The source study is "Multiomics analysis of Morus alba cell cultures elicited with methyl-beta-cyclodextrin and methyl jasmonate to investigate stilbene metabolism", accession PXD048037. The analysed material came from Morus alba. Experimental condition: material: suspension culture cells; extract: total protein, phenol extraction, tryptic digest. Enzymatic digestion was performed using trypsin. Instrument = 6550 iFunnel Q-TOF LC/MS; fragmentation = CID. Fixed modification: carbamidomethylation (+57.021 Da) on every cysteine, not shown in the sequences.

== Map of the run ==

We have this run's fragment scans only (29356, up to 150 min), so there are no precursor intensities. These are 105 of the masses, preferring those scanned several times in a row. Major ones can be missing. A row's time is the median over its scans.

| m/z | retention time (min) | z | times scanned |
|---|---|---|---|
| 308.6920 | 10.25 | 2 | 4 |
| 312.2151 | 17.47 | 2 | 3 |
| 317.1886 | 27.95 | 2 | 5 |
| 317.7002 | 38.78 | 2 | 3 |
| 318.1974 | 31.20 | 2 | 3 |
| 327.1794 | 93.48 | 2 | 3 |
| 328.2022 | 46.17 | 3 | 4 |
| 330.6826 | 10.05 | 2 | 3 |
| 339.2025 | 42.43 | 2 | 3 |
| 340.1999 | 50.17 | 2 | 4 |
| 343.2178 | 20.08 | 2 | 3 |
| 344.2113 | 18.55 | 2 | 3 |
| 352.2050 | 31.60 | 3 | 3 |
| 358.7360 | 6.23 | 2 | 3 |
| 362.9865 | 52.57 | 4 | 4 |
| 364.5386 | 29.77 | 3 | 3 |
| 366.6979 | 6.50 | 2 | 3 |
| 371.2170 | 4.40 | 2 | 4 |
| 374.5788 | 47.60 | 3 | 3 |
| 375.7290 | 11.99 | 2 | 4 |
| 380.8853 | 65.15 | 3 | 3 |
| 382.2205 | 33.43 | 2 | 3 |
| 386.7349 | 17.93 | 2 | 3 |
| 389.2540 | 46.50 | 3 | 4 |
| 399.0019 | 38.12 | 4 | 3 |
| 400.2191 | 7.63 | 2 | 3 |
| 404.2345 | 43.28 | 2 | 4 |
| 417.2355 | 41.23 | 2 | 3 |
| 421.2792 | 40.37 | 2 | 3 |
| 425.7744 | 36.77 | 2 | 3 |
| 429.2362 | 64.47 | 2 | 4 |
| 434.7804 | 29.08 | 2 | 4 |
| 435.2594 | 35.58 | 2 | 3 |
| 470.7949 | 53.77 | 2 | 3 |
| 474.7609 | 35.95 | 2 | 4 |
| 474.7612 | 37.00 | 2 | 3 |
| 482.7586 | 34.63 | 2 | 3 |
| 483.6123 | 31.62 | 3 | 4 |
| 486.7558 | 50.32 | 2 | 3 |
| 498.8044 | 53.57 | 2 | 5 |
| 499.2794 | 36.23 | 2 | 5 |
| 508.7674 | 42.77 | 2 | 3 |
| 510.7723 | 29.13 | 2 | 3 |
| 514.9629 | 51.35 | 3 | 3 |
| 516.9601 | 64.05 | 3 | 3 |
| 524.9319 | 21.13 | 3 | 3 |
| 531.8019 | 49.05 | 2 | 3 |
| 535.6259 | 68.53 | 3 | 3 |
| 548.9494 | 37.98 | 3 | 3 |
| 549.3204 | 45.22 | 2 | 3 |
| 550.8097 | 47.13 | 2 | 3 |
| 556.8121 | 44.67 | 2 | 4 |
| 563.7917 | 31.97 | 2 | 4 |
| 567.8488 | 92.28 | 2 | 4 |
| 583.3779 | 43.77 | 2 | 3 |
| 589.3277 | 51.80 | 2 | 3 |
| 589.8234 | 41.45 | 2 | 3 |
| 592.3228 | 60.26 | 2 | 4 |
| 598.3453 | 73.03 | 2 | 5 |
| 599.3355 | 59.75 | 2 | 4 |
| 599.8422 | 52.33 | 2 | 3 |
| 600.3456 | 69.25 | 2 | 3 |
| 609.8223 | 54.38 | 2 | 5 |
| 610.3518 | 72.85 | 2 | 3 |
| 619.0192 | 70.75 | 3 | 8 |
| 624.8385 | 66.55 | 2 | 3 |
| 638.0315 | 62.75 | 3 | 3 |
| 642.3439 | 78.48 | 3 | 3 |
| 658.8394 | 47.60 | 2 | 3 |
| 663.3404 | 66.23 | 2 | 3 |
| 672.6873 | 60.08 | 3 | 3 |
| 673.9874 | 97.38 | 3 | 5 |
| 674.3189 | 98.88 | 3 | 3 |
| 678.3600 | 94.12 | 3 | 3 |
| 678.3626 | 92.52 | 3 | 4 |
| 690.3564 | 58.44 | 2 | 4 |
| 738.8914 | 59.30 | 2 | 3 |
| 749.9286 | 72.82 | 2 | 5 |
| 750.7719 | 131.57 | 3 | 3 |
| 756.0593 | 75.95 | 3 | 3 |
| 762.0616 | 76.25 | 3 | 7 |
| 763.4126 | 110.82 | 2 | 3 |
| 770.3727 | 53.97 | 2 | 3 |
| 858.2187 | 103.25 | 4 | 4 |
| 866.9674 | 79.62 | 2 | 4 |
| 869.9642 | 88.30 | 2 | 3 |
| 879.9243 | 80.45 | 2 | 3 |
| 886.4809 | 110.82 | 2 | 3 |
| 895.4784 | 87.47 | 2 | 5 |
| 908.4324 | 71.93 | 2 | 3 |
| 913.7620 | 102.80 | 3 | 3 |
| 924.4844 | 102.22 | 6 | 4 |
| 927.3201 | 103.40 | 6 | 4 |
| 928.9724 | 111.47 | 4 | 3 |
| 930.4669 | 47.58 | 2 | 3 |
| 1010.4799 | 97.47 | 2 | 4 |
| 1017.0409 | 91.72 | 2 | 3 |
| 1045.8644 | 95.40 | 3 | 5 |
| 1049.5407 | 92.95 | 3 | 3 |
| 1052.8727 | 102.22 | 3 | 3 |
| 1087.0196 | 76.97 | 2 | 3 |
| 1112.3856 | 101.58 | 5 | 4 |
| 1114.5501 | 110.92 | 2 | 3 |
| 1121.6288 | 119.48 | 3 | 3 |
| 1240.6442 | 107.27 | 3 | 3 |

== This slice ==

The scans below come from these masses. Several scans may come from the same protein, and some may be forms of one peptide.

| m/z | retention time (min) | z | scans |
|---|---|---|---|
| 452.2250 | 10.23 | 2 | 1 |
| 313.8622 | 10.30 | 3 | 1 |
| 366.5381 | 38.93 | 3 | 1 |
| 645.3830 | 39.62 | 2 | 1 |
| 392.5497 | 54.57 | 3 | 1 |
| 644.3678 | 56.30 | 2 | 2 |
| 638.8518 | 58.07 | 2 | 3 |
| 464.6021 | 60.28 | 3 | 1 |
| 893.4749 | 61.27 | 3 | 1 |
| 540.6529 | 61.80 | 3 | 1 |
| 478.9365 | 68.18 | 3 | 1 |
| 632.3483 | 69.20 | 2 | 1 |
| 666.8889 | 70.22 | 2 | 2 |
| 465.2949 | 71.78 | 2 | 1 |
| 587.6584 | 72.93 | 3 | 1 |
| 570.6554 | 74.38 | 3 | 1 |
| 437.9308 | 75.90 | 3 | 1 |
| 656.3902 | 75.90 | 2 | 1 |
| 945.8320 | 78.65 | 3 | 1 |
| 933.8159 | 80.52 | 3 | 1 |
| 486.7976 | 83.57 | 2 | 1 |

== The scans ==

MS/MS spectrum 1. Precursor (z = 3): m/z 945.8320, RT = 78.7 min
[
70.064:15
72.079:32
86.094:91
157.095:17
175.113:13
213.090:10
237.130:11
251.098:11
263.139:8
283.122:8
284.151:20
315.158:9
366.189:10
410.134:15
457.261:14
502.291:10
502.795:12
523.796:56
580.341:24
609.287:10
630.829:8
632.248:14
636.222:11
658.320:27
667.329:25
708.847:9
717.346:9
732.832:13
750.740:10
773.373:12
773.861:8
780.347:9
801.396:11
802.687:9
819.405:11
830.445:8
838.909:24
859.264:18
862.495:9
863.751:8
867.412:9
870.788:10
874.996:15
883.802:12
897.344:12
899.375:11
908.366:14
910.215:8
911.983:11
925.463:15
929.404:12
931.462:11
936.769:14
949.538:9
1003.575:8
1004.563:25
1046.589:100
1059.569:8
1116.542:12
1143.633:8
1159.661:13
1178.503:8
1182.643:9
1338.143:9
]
Suggested sequence: VDTDSNISTTVTVTEILPSTKTIASAK(carb), 40%
Interpreted peaks: imm(P) at 70.06, imm(V) at 72.08, imm(L/I) at 86.09, y10++ at 523.80, y11++ at 580.34, b6 at 632.25, y8 at 862.50, y9 at 949.54, y10 at 1046.59, y11 at 1159.66

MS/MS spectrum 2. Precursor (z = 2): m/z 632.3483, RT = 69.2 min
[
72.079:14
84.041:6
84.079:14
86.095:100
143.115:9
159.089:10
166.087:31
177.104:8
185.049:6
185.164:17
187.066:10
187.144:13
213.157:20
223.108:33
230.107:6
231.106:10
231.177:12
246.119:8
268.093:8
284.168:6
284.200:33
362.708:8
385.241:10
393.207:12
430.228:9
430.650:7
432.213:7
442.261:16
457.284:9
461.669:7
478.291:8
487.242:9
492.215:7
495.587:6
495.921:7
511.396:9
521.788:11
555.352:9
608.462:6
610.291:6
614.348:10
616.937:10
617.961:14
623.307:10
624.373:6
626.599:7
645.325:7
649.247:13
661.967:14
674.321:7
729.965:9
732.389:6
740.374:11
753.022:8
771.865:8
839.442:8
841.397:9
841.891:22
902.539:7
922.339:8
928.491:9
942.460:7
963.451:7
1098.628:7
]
Suggested sequence: VAIVTASTQGIGF, 99%
Interpreted peaks: imm(V) at 72.08, imm(L/I) at 86.10, y1 at 166.09, y2 at 223.11, b3 at 284.20, y4 at 393.21, b6 at 555.35, b7-H2O at 624.37, b10 at 928.49, b12 at 1098.63

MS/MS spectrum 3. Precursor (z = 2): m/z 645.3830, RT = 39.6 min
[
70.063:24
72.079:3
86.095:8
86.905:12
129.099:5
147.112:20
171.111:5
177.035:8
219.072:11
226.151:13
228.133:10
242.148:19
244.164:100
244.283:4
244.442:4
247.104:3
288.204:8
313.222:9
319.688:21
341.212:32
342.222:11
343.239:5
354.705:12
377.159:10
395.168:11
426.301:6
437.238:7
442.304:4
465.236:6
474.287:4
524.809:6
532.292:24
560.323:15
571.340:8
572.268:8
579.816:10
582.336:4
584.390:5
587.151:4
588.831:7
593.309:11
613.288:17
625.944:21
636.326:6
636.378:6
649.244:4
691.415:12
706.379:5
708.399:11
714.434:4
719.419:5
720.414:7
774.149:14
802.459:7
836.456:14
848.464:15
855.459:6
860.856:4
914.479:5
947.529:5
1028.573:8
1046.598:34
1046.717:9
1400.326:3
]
Suggested sequence: LGAVLQHEVVPK, 99%
Interpreted peaks: imm(P) at 70.06, imm(V) at 72.08, imm(L/I) at 86.10, y1 at 147.11, b2 at 171.11, int(GAV) at 228.13, b3 at 242.15, y2 at 244.16, a4 at 313.22, b4 at 341.21, y3 at 343.24, y6++ at 354.71, int(QHE) at 395.17, y4 at 442.30, y9++ at 524.81, y10++ at 560.32, y5 at 571.34, y11++ at 588.83, parent-H2O++ at 636.38, y6 at 708.40, b7 at 719.42, y7 at 836.46, b8 at 848.46, b9 at 947.53, b10-H2O at 1028.57, b10 at 1046.60

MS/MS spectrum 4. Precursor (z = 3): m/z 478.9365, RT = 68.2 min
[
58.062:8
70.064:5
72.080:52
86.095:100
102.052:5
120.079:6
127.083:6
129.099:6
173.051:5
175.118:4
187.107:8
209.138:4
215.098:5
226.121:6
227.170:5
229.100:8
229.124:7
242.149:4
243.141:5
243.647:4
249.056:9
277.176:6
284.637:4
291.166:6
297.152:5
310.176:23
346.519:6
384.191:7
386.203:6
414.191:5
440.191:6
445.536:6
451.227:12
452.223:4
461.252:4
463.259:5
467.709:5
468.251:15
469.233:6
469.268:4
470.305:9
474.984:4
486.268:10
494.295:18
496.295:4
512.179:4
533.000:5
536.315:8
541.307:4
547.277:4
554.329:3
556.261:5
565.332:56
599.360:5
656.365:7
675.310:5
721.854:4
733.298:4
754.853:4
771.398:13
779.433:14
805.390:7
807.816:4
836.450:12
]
Suggested sequence: K(carb)GGLSIGDVAAIYK, 50% / (carb)-KGGLSIGDVAAIYK, 15%
Interpreted peaks (best match): imm(V) at 72.08, imm(L/I) at 86.10, int(VAA) at 242.15, y2 at 310.18, b8++ at 386.20, b5-H2O at 468.25, b5-NH3 at 469.23, b5 at 486.27, y4 at 494.30, y5 at 565.33, b6 at 599.36, b7 at 656.37, b8 at 771.40, y7 at 779.43, y8 at 836.45

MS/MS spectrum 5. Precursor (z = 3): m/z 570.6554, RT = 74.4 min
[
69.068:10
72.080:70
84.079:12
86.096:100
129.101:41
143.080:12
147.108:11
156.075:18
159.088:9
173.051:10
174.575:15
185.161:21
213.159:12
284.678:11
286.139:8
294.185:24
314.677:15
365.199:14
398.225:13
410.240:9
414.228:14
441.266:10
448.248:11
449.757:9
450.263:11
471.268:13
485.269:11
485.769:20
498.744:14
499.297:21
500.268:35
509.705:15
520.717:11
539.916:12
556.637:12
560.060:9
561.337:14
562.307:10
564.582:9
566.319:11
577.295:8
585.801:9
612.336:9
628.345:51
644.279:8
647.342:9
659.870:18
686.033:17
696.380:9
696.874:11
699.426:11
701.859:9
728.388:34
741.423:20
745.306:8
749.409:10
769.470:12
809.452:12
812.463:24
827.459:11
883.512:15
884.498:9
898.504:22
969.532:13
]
Suggested sequence: KGGLSIGDVAAIYK(carb)FK, 40%
Interpreted peaks: imm(V) at 72.08, imm(L/I) at 86.10, y1-H2O at 129.10, int(AA) at 143.08, int(IGD) at 286.14, y2 at 294.19, y4++ at 314.68, y6-NH3++ at 398.23, b9++ at 414.23, y3-NH3 at 448.25, b10++ at 449.76, b11++ at 485.27, y4 at 628.35, b8 at 728.39, y5 at 741.42, b9-H2O at 809.45, y6 at 812.46, b9 at 827.46, y7 at 883.51, b10 at 898.50, b11 at 969.53

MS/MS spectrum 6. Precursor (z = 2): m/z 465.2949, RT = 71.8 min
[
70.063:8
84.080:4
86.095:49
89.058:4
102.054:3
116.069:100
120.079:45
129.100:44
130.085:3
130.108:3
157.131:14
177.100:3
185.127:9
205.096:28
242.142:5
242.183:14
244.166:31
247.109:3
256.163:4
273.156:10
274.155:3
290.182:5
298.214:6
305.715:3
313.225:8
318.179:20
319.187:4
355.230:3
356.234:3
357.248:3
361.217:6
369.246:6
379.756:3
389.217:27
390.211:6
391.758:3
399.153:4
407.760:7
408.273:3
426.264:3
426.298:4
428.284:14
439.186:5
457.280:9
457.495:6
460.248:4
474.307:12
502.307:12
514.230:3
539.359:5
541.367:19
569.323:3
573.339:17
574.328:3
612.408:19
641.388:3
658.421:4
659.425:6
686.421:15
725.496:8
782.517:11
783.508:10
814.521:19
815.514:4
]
Suggested sequence: FGLAIALKP, 99%
Interpreted peaks: imm(P) at 70.06, imm(K-NH3) at 84.08, imm(L/I) at 86.10, y1 at 116.07, imm(F) at 120.08, int(LA-CO) at 157.13, a2 at 177.10, int(LA) at 185.13, b2 at 205.10, y2 at 244.17, int(AIA) at 256.16, a3 at 290.18, b3 at 318.18, int(GLAI) at 355.23, y3 at 357.25, int(LAIA) at 369.25, b4 at 389.22, y8++ at 391.76, b8++ at 407.76, y4 at 428.28, a5 at 474.31, b5 at 502.31, y5 at 541.37, b6 at 573.34, y6 at 612.41, b7 at 686.42, y7 at 725.50, y8 at 782.52, b8 at 814.52

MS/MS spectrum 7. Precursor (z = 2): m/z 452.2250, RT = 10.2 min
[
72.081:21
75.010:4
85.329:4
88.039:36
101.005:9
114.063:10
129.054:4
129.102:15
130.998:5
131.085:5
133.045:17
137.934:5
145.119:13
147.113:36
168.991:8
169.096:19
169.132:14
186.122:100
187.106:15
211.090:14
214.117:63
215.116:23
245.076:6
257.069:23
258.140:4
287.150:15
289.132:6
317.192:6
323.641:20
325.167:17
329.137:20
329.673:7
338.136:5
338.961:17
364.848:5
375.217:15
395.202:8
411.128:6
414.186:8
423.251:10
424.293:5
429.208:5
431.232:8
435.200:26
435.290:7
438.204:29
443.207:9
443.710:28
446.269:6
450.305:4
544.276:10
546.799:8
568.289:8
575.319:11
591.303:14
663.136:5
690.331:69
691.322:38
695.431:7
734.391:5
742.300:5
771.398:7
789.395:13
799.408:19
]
Suggested sequence: NVDEAVEK, 90%
Interpreted peaks: imm(V) at 72.08, imm(D) at 88.04, y1-H2O at 129.10, y1 at 147.11, a2 at 186.12, b2 at 214.12, y2-H2O at 258.14, y3 at 375.22, y7++ at 395.20, parent-NH3++ at 443.71, y4 at 446.27, y6 at 690.33, y7-H2O at 771.40, y7 at 789.40

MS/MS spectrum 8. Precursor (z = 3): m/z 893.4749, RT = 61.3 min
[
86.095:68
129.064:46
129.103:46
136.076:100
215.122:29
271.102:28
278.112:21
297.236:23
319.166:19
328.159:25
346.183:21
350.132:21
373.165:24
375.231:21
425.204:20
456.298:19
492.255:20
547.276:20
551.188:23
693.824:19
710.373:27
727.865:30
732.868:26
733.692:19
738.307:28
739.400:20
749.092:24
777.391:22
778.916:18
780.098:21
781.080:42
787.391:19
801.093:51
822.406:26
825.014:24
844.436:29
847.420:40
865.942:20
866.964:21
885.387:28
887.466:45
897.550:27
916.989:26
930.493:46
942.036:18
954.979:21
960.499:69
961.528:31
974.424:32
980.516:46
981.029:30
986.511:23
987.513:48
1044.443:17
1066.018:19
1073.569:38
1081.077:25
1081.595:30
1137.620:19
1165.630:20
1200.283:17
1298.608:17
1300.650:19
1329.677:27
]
Suggested sequence: YNAGISVTK(me)PDSSASIILGDKGDSIR, 30% / YNAGISVTKPD(me)SSASIILGDKGDSIR, 5%
Interpreted peaks (best match): imm(L/I) at 86.10, imm(Y) at 136.08, b2 at 278.11, y3 at 375.23, y5 at 547.28, y24+++ at 801.09, y8 at 847.42, y17++ at 865.94, parent-H2O+++ at 887.47, b9-H2O at 930.49, y9 at 960.50, y19++ at 987.51, y10 at 1073.57, y23++ at 1165.63

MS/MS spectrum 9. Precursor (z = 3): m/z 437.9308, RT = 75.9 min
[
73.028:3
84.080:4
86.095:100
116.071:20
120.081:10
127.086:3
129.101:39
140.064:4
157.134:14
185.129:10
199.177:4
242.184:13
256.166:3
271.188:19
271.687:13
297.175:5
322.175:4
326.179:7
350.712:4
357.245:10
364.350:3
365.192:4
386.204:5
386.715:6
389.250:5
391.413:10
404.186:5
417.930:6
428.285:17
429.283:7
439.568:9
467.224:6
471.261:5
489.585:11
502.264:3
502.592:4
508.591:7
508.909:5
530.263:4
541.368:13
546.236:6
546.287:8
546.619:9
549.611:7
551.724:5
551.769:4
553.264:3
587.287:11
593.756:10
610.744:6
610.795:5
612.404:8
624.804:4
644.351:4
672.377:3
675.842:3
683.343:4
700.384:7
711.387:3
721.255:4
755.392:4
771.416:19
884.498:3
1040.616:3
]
Relative to scan 6, this peptide measures about 382.20 Da heavier. The peaks in common include that scan's y1, y3, y4, y5 and y6. Moved by the same mass: that scan's b2 to 587.29 (b5 here), b3 to 700.38 (b6 here), b4 to 771.42 (b7 here), b5 to 884.50 (b8 here).
Suggested sequence: (carb)-NPKFGLAIALKP, 60% / NPK(carb)FGLAIALKP, 30%
Interpreted peaks (best match): imm(K-NH3) at 84.08, imm(L/I) at 86.10, y1 at 116.07, imm(F) at 120.08, int(LA-CO) at 157.13, int(LA) at 185.13, int(LK) at 242.18, int(AIA) at 256.17, y5++ at 271.19, y3 at 357.25, b3-H2O at 365.19, b7++ at 386.20, y4 at 428.29, b4 at 530.26, y5 at 541.37, b5 at 587.29, y6 at 612.40, a6 at 672.38, b6-NH3 at 683.34, b6 at 700.38, b7 at 771.42, b8 at 884.50

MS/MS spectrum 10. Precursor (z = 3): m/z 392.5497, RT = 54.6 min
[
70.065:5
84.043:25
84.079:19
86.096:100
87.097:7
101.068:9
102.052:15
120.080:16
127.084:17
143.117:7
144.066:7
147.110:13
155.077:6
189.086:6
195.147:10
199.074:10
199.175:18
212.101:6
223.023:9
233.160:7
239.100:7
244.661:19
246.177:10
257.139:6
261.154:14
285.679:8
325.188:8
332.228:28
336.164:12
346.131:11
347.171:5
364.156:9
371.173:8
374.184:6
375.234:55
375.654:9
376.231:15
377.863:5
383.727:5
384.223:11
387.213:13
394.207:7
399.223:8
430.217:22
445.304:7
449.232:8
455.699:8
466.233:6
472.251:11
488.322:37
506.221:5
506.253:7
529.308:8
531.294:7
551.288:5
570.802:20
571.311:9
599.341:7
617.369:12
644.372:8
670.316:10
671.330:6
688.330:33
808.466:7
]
Suggested sequence: GPGLFSEIGK(carb)K, 70% / GPGLFSEIGKK(carb), 20%
Interpreted peaks (best match): imm(P) at 70.07, imm(E-H2O) at 84.04, imm(L/I) at 86.10, imm(L/I) 13C at 87.10, imm(F) at 120.08, a2 at 127.08, y1 at 147.11, b3 at 212.10, y4++ at 244.66, b4 at 325.19, y3 at 375.23, b5 at 472.25, y4 at 488.32, y5-H2O at 599.34, y5 at 617.37, b7-H2O at 670.32, b7 at 688.33

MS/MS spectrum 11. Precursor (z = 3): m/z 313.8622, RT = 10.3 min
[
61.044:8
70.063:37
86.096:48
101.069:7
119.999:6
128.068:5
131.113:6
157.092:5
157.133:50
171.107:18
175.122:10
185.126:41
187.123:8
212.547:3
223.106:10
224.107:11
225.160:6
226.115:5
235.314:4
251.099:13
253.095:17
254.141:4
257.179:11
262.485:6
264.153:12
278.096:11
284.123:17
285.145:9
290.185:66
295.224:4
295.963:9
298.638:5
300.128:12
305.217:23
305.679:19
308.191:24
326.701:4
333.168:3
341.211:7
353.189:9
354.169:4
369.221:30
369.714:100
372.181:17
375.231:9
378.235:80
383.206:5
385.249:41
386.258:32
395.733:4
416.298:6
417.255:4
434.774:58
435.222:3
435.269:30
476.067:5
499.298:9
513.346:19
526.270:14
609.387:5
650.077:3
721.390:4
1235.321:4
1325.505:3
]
Suggested sequence: ALQNKPLR, 40%
Interpreted peaks: imm(P) at 70.06, imm(L/I) at 86.10, imm(Q) at 101.07, a2 at 157.13, y1 at 175.12, b2 at 185.13, y4++ at 257.18, y7+++ at 290.19, parent-NH3+++ at 308.19, y6-NH3++ at 369.71, y6++ at 378.24, y3 at 385.25, y7++ at 434.77, y4 at 513.35

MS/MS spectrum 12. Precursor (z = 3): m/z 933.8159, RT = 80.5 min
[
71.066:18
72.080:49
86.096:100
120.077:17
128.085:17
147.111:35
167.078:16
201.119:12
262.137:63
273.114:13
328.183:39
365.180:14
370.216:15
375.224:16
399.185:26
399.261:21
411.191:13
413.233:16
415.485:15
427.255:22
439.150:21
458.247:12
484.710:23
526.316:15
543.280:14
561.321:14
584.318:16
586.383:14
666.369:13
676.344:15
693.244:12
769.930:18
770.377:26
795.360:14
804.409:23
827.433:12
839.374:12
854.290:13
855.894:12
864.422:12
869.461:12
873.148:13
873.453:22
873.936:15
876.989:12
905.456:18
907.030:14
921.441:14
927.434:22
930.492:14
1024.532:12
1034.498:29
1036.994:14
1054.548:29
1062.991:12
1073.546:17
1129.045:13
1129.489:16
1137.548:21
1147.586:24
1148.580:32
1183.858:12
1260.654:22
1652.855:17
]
Suggested sequence: IDVVVSNAAANPSVDSILETQDSVLDK, 99%
Interpreted peaks: imm(V) at 72.08, imm(L/I) at 86.10, y1 at 147.11, a2 at 201.12, y2 at 262.14, b3 at 328.18, y3 at 375.22, int(PSVD) at 399.19, a4 at 399.26, b4 at 427.26, b5 at 526.32, y5 at 561.32, y6 at 676.34, y7 at 804.41, y16-H2O++ at 864.42, b9 at 869.46, y16++ at 873.45, y8 at 905.46, y17-H2O++ at 921.44, y9 at 1034.50, b11 at 1054.55, y22-NH3++ at 1129.05, y22++ at 1137.55, y10 at 1147.59, y10 13C at 1148.58, y11 at 1260.65, b17 at 1652.86

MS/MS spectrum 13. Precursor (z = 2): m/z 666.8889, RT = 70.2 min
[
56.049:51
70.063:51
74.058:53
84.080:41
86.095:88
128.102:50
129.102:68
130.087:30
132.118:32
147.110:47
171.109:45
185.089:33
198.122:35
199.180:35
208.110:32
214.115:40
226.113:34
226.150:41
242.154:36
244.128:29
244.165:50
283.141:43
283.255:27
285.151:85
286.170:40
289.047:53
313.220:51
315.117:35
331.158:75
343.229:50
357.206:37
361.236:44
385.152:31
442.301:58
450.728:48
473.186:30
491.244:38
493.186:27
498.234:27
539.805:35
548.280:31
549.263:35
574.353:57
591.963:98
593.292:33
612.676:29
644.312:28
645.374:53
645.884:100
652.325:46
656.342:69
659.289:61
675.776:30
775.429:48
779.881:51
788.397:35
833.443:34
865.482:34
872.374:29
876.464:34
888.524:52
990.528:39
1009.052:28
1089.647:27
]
Compared with scan 3, the neutral mass is about 43.01 Da heavier. The peaks in common include that scan's y1, y2 and y4. Moved by the same mass: scan 3's b9 to 990.53.
Suggested sequence: (carb)-LGAVLQHEVVPK, 80%
Interpreted peaks: imm(P) at 70.06, imm(K-NH3) at 84.08, imm(L/I) at 86.10, a1 at 129.10, y1-NH3 at 130.09, y1 at 147.11, b2 at 214.12, y2-H2O at 226.15, y2 at 244.17, b3 at 285.15, y3 at 343.23, y4 at 442.30, b9 at 990.53

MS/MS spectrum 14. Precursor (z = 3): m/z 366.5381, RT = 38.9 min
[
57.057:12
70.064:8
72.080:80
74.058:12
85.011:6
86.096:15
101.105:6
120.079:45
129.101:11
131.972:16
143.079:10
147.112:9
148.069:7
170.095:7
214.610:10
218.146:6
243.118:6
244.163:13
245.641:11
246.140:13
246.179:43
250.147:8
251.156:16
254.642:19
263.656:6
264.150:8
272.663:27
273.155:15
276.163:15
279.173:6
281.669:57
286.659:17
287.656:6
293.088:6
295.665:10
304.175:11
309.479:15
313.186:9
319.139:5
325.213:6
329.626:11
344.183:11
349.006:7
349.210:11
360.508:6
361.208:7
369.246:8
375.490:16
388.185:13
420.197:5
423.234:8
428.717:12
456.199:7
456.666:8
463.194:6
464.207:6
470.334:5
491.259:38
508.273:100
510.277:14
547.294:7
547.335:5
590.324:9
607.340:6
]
Suggested sequence: FKNTVFDVK, 99%
Interpreted peaks: imm(V) at 72.08, y1++ at 74.06, imm(F) at 120.08, y1-H2O at 129.10, y1 at 147.11, y4-H2O++ at 245.64, y2 at 246.18, y4++ at 254.64, b5-H2O++ at 286.66, b5++ at 295.67, y5++ at 304.18, y3-NH3 at 344.18, y3 at 361.21, b4 at 491.26, y4 at 508.27, b5 at 590.32, y5 at 607.34

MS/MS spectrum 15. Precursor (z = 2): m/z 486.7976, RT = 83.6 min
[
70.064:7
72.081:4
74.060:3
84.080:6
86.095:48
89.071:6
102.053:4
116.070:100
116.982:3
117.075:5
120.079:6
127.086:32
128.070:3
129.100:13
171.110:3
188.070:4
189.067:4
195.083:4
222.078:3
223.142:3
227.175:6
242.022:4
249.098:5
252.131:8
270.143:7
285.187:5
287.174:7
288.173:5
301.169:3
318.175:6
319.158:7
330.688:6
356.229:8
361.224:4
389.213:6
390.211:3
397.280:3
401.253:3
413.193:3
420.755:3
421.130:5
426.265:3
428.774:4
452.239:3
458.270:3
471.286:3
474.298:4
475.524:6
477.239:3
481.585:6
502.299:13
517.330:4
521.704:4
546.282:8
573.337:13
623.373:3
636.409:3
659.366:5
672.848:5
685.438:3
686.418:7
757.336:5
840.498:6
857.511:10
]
Compared with scan 6, the neutral mass is about 43.01 Da heavier. Shared peaks include scan 6's b3, b4, b5, b6, b7 and y1. Moved by the same mass: scan 6's b8 to 857.51, y2 to 287.17, y4 to 471.29.
Suggested sequence: FGLAIALK(carb)P, 90%
Interpreted peaks: imm(P) at 70.06, imm(L/I) at 86.10, y1 at 116.07, y1 13C at 117.08, imm(F) at 120.08, int(GL) at 171.11, y2-NH3 at 270.14, int(LK(carb)) at 285.19, y2 at 287.17, b3 at 318.18, int(ALK(carb)) at 356.23, b4 at 389.21, b8-NH3++ at 420.76, y4 at 471.29, b5 at 502.30, b6 at 573.34, b7 at 686.42, b8-NH3 at 840.50, b8 at 857.51

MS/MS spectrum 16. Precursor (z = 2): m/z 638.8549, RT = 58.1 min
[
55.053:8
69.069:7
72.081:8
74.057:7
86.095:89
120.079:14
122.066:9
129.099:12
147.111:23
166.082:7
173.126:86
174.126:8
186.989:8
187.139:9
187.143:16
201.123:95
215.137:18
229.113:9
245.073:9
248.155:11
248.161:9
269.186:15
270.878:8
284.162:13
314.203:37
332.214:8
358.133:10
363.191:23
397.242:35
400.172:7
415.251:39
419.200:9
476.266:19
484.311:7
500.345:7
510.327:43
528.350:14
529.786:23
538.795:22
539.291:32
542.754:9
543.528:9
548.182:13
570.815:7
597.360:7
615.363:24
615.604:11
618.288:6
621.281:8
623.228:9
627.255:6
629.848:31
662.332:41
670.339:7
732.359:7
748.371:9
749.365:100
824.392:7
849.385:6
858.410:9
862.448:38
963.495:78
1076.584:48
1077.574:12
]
Suggested sequence: SLLTISGEIDTK, 99%
Interpreted peaks: imm(L/I) at 86.10, y1 at 147.11, a2 at 173.13, int(LT-CO) at 187.14, b2 at 201.12, int(LT) at 215.14, y2 at 248.16, b3 at 314.20, y3 at 363.19, b4-H2O at 397.24, b4 at 415.25, y4 at 476.27, a5 at 500.35, b5-H2O at 510.33, b5 at 528.35, y10-H2O++ at 529.79, y10++ at 538.80, b6-H2O at 597.36, b6 at 615.36, parent-H2O++ at 629.85, y6 at 662.33, y7 at 749.37, y8 at 862.45, y9 at 963.50, y10 at 1076.58

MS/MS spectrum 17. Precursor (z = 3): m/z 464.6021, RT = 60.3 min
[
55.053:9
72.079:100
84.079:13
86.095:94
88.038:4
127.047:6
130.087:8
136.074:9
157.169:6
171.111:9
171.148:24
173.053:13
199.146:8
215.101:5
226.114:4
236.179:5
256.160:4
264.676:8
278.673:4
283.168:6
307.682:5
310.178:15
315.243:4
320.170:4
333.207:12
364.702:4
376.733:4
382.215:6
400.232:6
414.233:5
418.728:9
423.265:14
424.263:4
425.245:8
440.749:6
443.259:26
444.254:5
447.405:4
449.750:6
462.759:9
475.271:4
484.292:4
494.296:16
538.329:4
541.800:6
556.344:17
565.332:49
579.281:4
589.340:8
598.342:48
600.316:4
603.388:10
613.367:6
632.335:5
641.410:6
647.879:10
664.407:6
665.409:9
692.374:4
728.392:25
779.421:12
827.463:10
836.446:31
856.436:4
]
Suggested sequence: KGGLSIGDVAAIYK, 99%
Interpreted peaks: imm(V) at 72.08, imm(K-NH3) at 84.08, imm(L/I) at 86.10, imm(D) at 88.04, y1-NH3 at 130.09, imm(Y) at 136.07, int(GL) at 171.11, int(DV) at 215.10, b3-NH3 at 226.11, b6++ at 278.67, y5++ at 283.17, y2 at 310.18, b8++ at 364.70, b9++ at 414.23, y8++ at 418.73, y3 at 423.27, b5-H2O at 425.25, b10-H2O++ at 440.75, b5 at 443.26, b10++ at 449.75, y9++ at 475.27, y4 at 494.30, b6-H2O at 538.33, b6 at 556.34, y5 at 565.33, b7 at 613.37, y6 at 664.41, b8 at 728.39, y7 at 779.42, b9 at 827.46, y8 at 836.45

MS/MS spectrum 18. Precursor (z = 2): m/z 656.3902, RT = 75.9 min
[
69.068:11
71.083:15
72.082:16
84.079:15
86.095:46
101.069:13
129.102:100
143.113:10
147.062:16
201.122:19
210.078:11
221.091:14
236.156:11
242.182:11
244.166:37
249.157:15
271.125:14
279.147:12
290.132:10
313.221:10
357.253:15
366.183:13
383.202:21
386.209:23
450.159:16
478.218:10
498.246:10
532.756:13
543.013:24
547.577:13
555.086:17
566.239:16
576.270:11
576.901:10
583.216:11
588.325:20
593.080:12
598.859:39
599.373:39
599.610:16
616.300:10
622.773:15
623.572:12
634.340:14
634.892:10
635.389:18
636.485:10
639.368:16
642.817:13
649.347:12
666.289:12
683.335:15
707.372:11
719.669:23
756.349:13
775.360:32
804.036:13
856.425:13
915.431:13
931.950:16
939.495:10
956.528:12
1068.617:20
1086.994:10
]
Suggested sequence: no peptide assigned

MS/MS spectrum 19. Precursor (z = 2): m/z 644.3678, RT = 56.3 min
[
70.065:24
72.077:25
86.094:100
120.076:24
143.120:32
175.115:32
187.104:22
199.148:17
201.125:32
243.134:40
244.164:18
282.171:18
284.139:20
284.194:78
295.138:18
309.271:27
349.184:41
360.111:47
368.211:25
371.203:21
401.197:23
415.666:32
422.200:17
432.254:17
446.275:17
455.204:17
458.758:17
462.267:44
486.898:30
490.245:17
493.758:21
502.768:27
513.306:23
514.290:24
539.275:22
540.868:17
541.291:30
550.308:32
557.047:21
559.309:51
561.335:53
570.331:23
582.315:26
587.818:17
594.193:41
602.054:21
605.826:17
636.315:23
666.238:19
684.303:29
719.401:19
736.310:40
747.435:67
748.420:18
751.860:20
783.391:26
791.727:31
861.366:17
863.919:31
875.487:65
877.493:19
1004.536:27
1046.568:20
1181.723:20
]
Suggested sequence: LGLEGASVVISSR, 99%
Interpreted peaks: imm(L/I) at 86.09, a2 at 143.12, y1 at 175.12, b3 at 284.19, y3 at 349.18, y4 at 462.27, y10-H2O++ at 493.76, y10++ at 502.77, b6 at 541.29, y11-H2O++ at 550.31, y11++ at 559.31, y5 at 561.34, y12++ at 587.82, y7 at 747.44, y9 at 875.49, y10 at 1004.54

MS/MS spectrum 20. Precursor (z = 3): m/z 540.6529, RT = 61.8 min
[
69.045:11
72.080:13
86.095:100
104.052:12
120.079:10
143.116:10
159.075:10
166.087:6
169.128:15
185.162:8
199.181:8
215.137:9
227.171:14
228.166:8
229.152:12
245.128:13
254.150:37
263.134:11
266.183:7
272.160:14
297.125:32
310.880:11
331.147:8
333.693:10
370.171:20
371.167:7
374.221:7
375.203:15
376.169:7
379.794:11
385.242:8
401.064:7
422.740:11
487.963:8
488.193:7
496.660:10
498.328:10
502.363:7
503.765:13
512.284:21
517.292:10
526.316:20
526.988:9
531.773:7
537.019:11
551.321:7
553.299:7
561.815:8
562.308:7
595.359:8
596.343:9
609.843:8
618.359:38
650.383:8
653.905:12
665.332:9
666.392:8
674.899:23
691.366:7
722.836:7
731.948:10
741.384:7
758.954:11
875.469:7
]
Suggested sequence: ASILIVK(carb)DAAPHLTK, 60% / ASILIVKDAAPHLTK(carb), 25%
Interpreted peaks (best match): imm(V) at 72.08, imm(L/I) at 86.10, b2 at 159.08, b3-H2O at 254.15, b3 at 272.16, b4 at 385.24, y13+++ at 487.96, b5 at 498.33, y9-NH3++ at 503.77, y9++ at 512.28, y10-NH3++ at 553.30, y10++ at 561.82, y5 at 595.36, y11-NH3++ at 609.84, y11++ at 618.36, y6 at 666.39, y12++ at 674.90

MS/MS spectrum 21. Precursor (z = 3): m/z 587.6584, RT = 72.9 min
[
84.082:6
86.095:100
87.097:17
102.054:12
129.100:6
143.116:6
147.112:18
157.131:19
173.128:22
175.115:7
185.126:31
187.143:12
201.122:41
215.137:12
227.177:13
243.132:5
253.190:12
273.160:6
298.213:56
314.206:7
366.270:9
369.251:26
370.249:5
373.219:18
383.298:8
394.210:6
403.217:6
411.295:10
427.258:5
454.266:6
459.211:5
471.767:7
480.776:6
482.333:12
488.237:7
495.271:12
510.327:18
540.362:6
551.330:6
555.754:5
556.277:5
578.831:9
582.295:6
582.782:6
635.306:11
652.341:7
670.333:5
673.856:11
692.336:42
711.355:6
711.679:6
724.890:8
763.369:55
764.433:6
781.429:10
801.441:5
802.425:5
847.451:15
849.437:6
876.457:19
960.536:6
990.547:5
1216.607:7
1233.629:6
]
Suggested sequence: SLLTISGEIDTK(carb)ALEK, 30%
Interpreted peaks: imm(K-NH3) at 84.08, imm(L/I) at 86.10, imm(E) at 102.05, y1 at 147.11, a2 at 173.13, b2 at 201.12, b3 at 314.21, int(EIDT) at 459.21, y8-H2O++ at 471.77, y8++ at 480.78, b5-H2O at 510.33, y12++ at 673.86, b8 at 801.44, y7 at 847.45, y8 at 960.54, y11-NH3 at 1216.61, y11 at 1233.63

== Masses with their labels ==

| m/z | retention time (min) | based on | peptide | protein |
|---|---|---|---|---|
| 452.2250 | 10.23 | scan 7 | NVDEAVEK | Dehydrogenase/reductase SDR family member 4 (W9QX41) |
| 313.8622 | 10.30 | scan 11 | ALQNKPLR (only a guess) | Protein MEI2-like 5 (W9S387), if the peptide is right |
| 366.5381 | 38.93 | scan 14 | FKNTVFDVK | Mitochondrial outer membrane protein porin 2 (W9RIY9) |
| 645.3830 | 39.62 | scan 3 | LGAVLQHEVVPK | Mitochondrial outer membrane protein porin 2 (W9RIY9) |
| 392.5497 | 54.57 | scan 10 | GPGLFSEIGK(carb)K (site uncertain) | Mitochondrial outer membrane protein porin 2 (W9RIY9) |
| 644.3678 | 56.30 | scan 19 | LGLEGASVVISSR | Dehydrogenase/reductase SDR family member 4 (W9QX41) |
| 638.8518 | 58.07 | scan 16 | SLLTISGEIDTK | Mitochondrial outer membrane protein porin 2 (W9RIY9) |
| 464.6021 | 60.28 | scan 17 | KGGLSIGDVAAIYK | Mitochondrial outer membrane protein porin 2 (W9RIY9) |
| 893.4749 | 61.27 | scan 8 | YNAGISVTK(me)PDSSASIILGDKGDSIR (only a guess) | Mitochondrial outer membrane protein porin 2 (W9RIY9), if the peptide is right |
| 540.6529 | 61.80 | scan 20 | ASILIVK(carb)DAAPHLTK (site uncertain) | Dehydrogenase/reductase SDR family member 4 (W9QX41) |
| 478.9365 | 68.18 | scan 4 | K(carb)GGLSIGDVAAIYK (uncertain) | Mitochondrial outer membrane protein porin 2 (W9RIY9), if the peptide is right |
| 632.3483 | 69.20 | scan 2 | VAIVTASTQGIGF | Dehydrogenase/reductase SDR family member 4 (W9QX41) |
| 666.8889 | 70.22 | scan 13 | (carb)-LGAVLQHEVVPK (uncertain) | Mitochondrial outer membrane protein porin 2 (W9RIY9), if the peptide is right |
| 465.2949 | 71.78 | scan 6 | FGLAIALKP | Mitochondrial outer membrane protein porin 2 (W9RIY9) |
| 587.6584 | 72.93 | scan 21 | SLLTISGEIDTK(carb)ALEK (only a guess) | Mitochondrial outer membrane protein porin 2 (W9RIY9), if the peptide is right |
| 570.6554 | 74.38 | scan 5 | KGGLSIGDVAAIYK(carb)FK (only a guess) | Mitochondrial outer membrane protein porin 2 (W9RIY9), if the peptide is right |
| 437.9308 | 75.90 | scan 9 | (carb)-NPKFGLAIALKP (site uncertain) | Mitochondrial outer membrane protein porin 2 (W9RIY9) |
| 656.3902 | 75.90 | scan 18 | no label | - |
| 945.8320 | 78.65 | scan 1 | VDTDSNISTTVTVTEILPSTKTIASAK(carb) (only a guess) | Mitochondrial outer membrane protein porin 2 (W9RIY9), if the peptide is right |
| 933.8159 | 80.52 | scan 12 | IDVVVSNAAANPSVDSILETQDSVLDK | Dehydrogenase/reductase SDR family member 4 (W9QX41) |
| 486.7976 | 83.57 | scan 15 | FGLAIALK(carb)P | Mitochondrial outer membrane protein porin 2 (W9RIY9) |

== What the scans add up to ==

- Scans 2, 7, 12, 19 and 20: 5 peptides of Dehydrogenase/reductase SDR family member 4 (L484_013612, W9QX41, Morus notabilis). These scans cover residues 14-26, 32-44, 48-55, 90-116 and 124-138 of its 255 residues.
- Scans 3, 6, 9, 10, 14, 15, 16 and 17: 7 peptides of Mitochondrial outer membrane protein porin 2 (L484_009397, W9RIY9, Morus notabilis). These scans cover residues 4-14, 48-70, 237-260 and 265-276 of its 276 residues. Scans 1, 4, 5, 8, 13 and 21 may belong here too.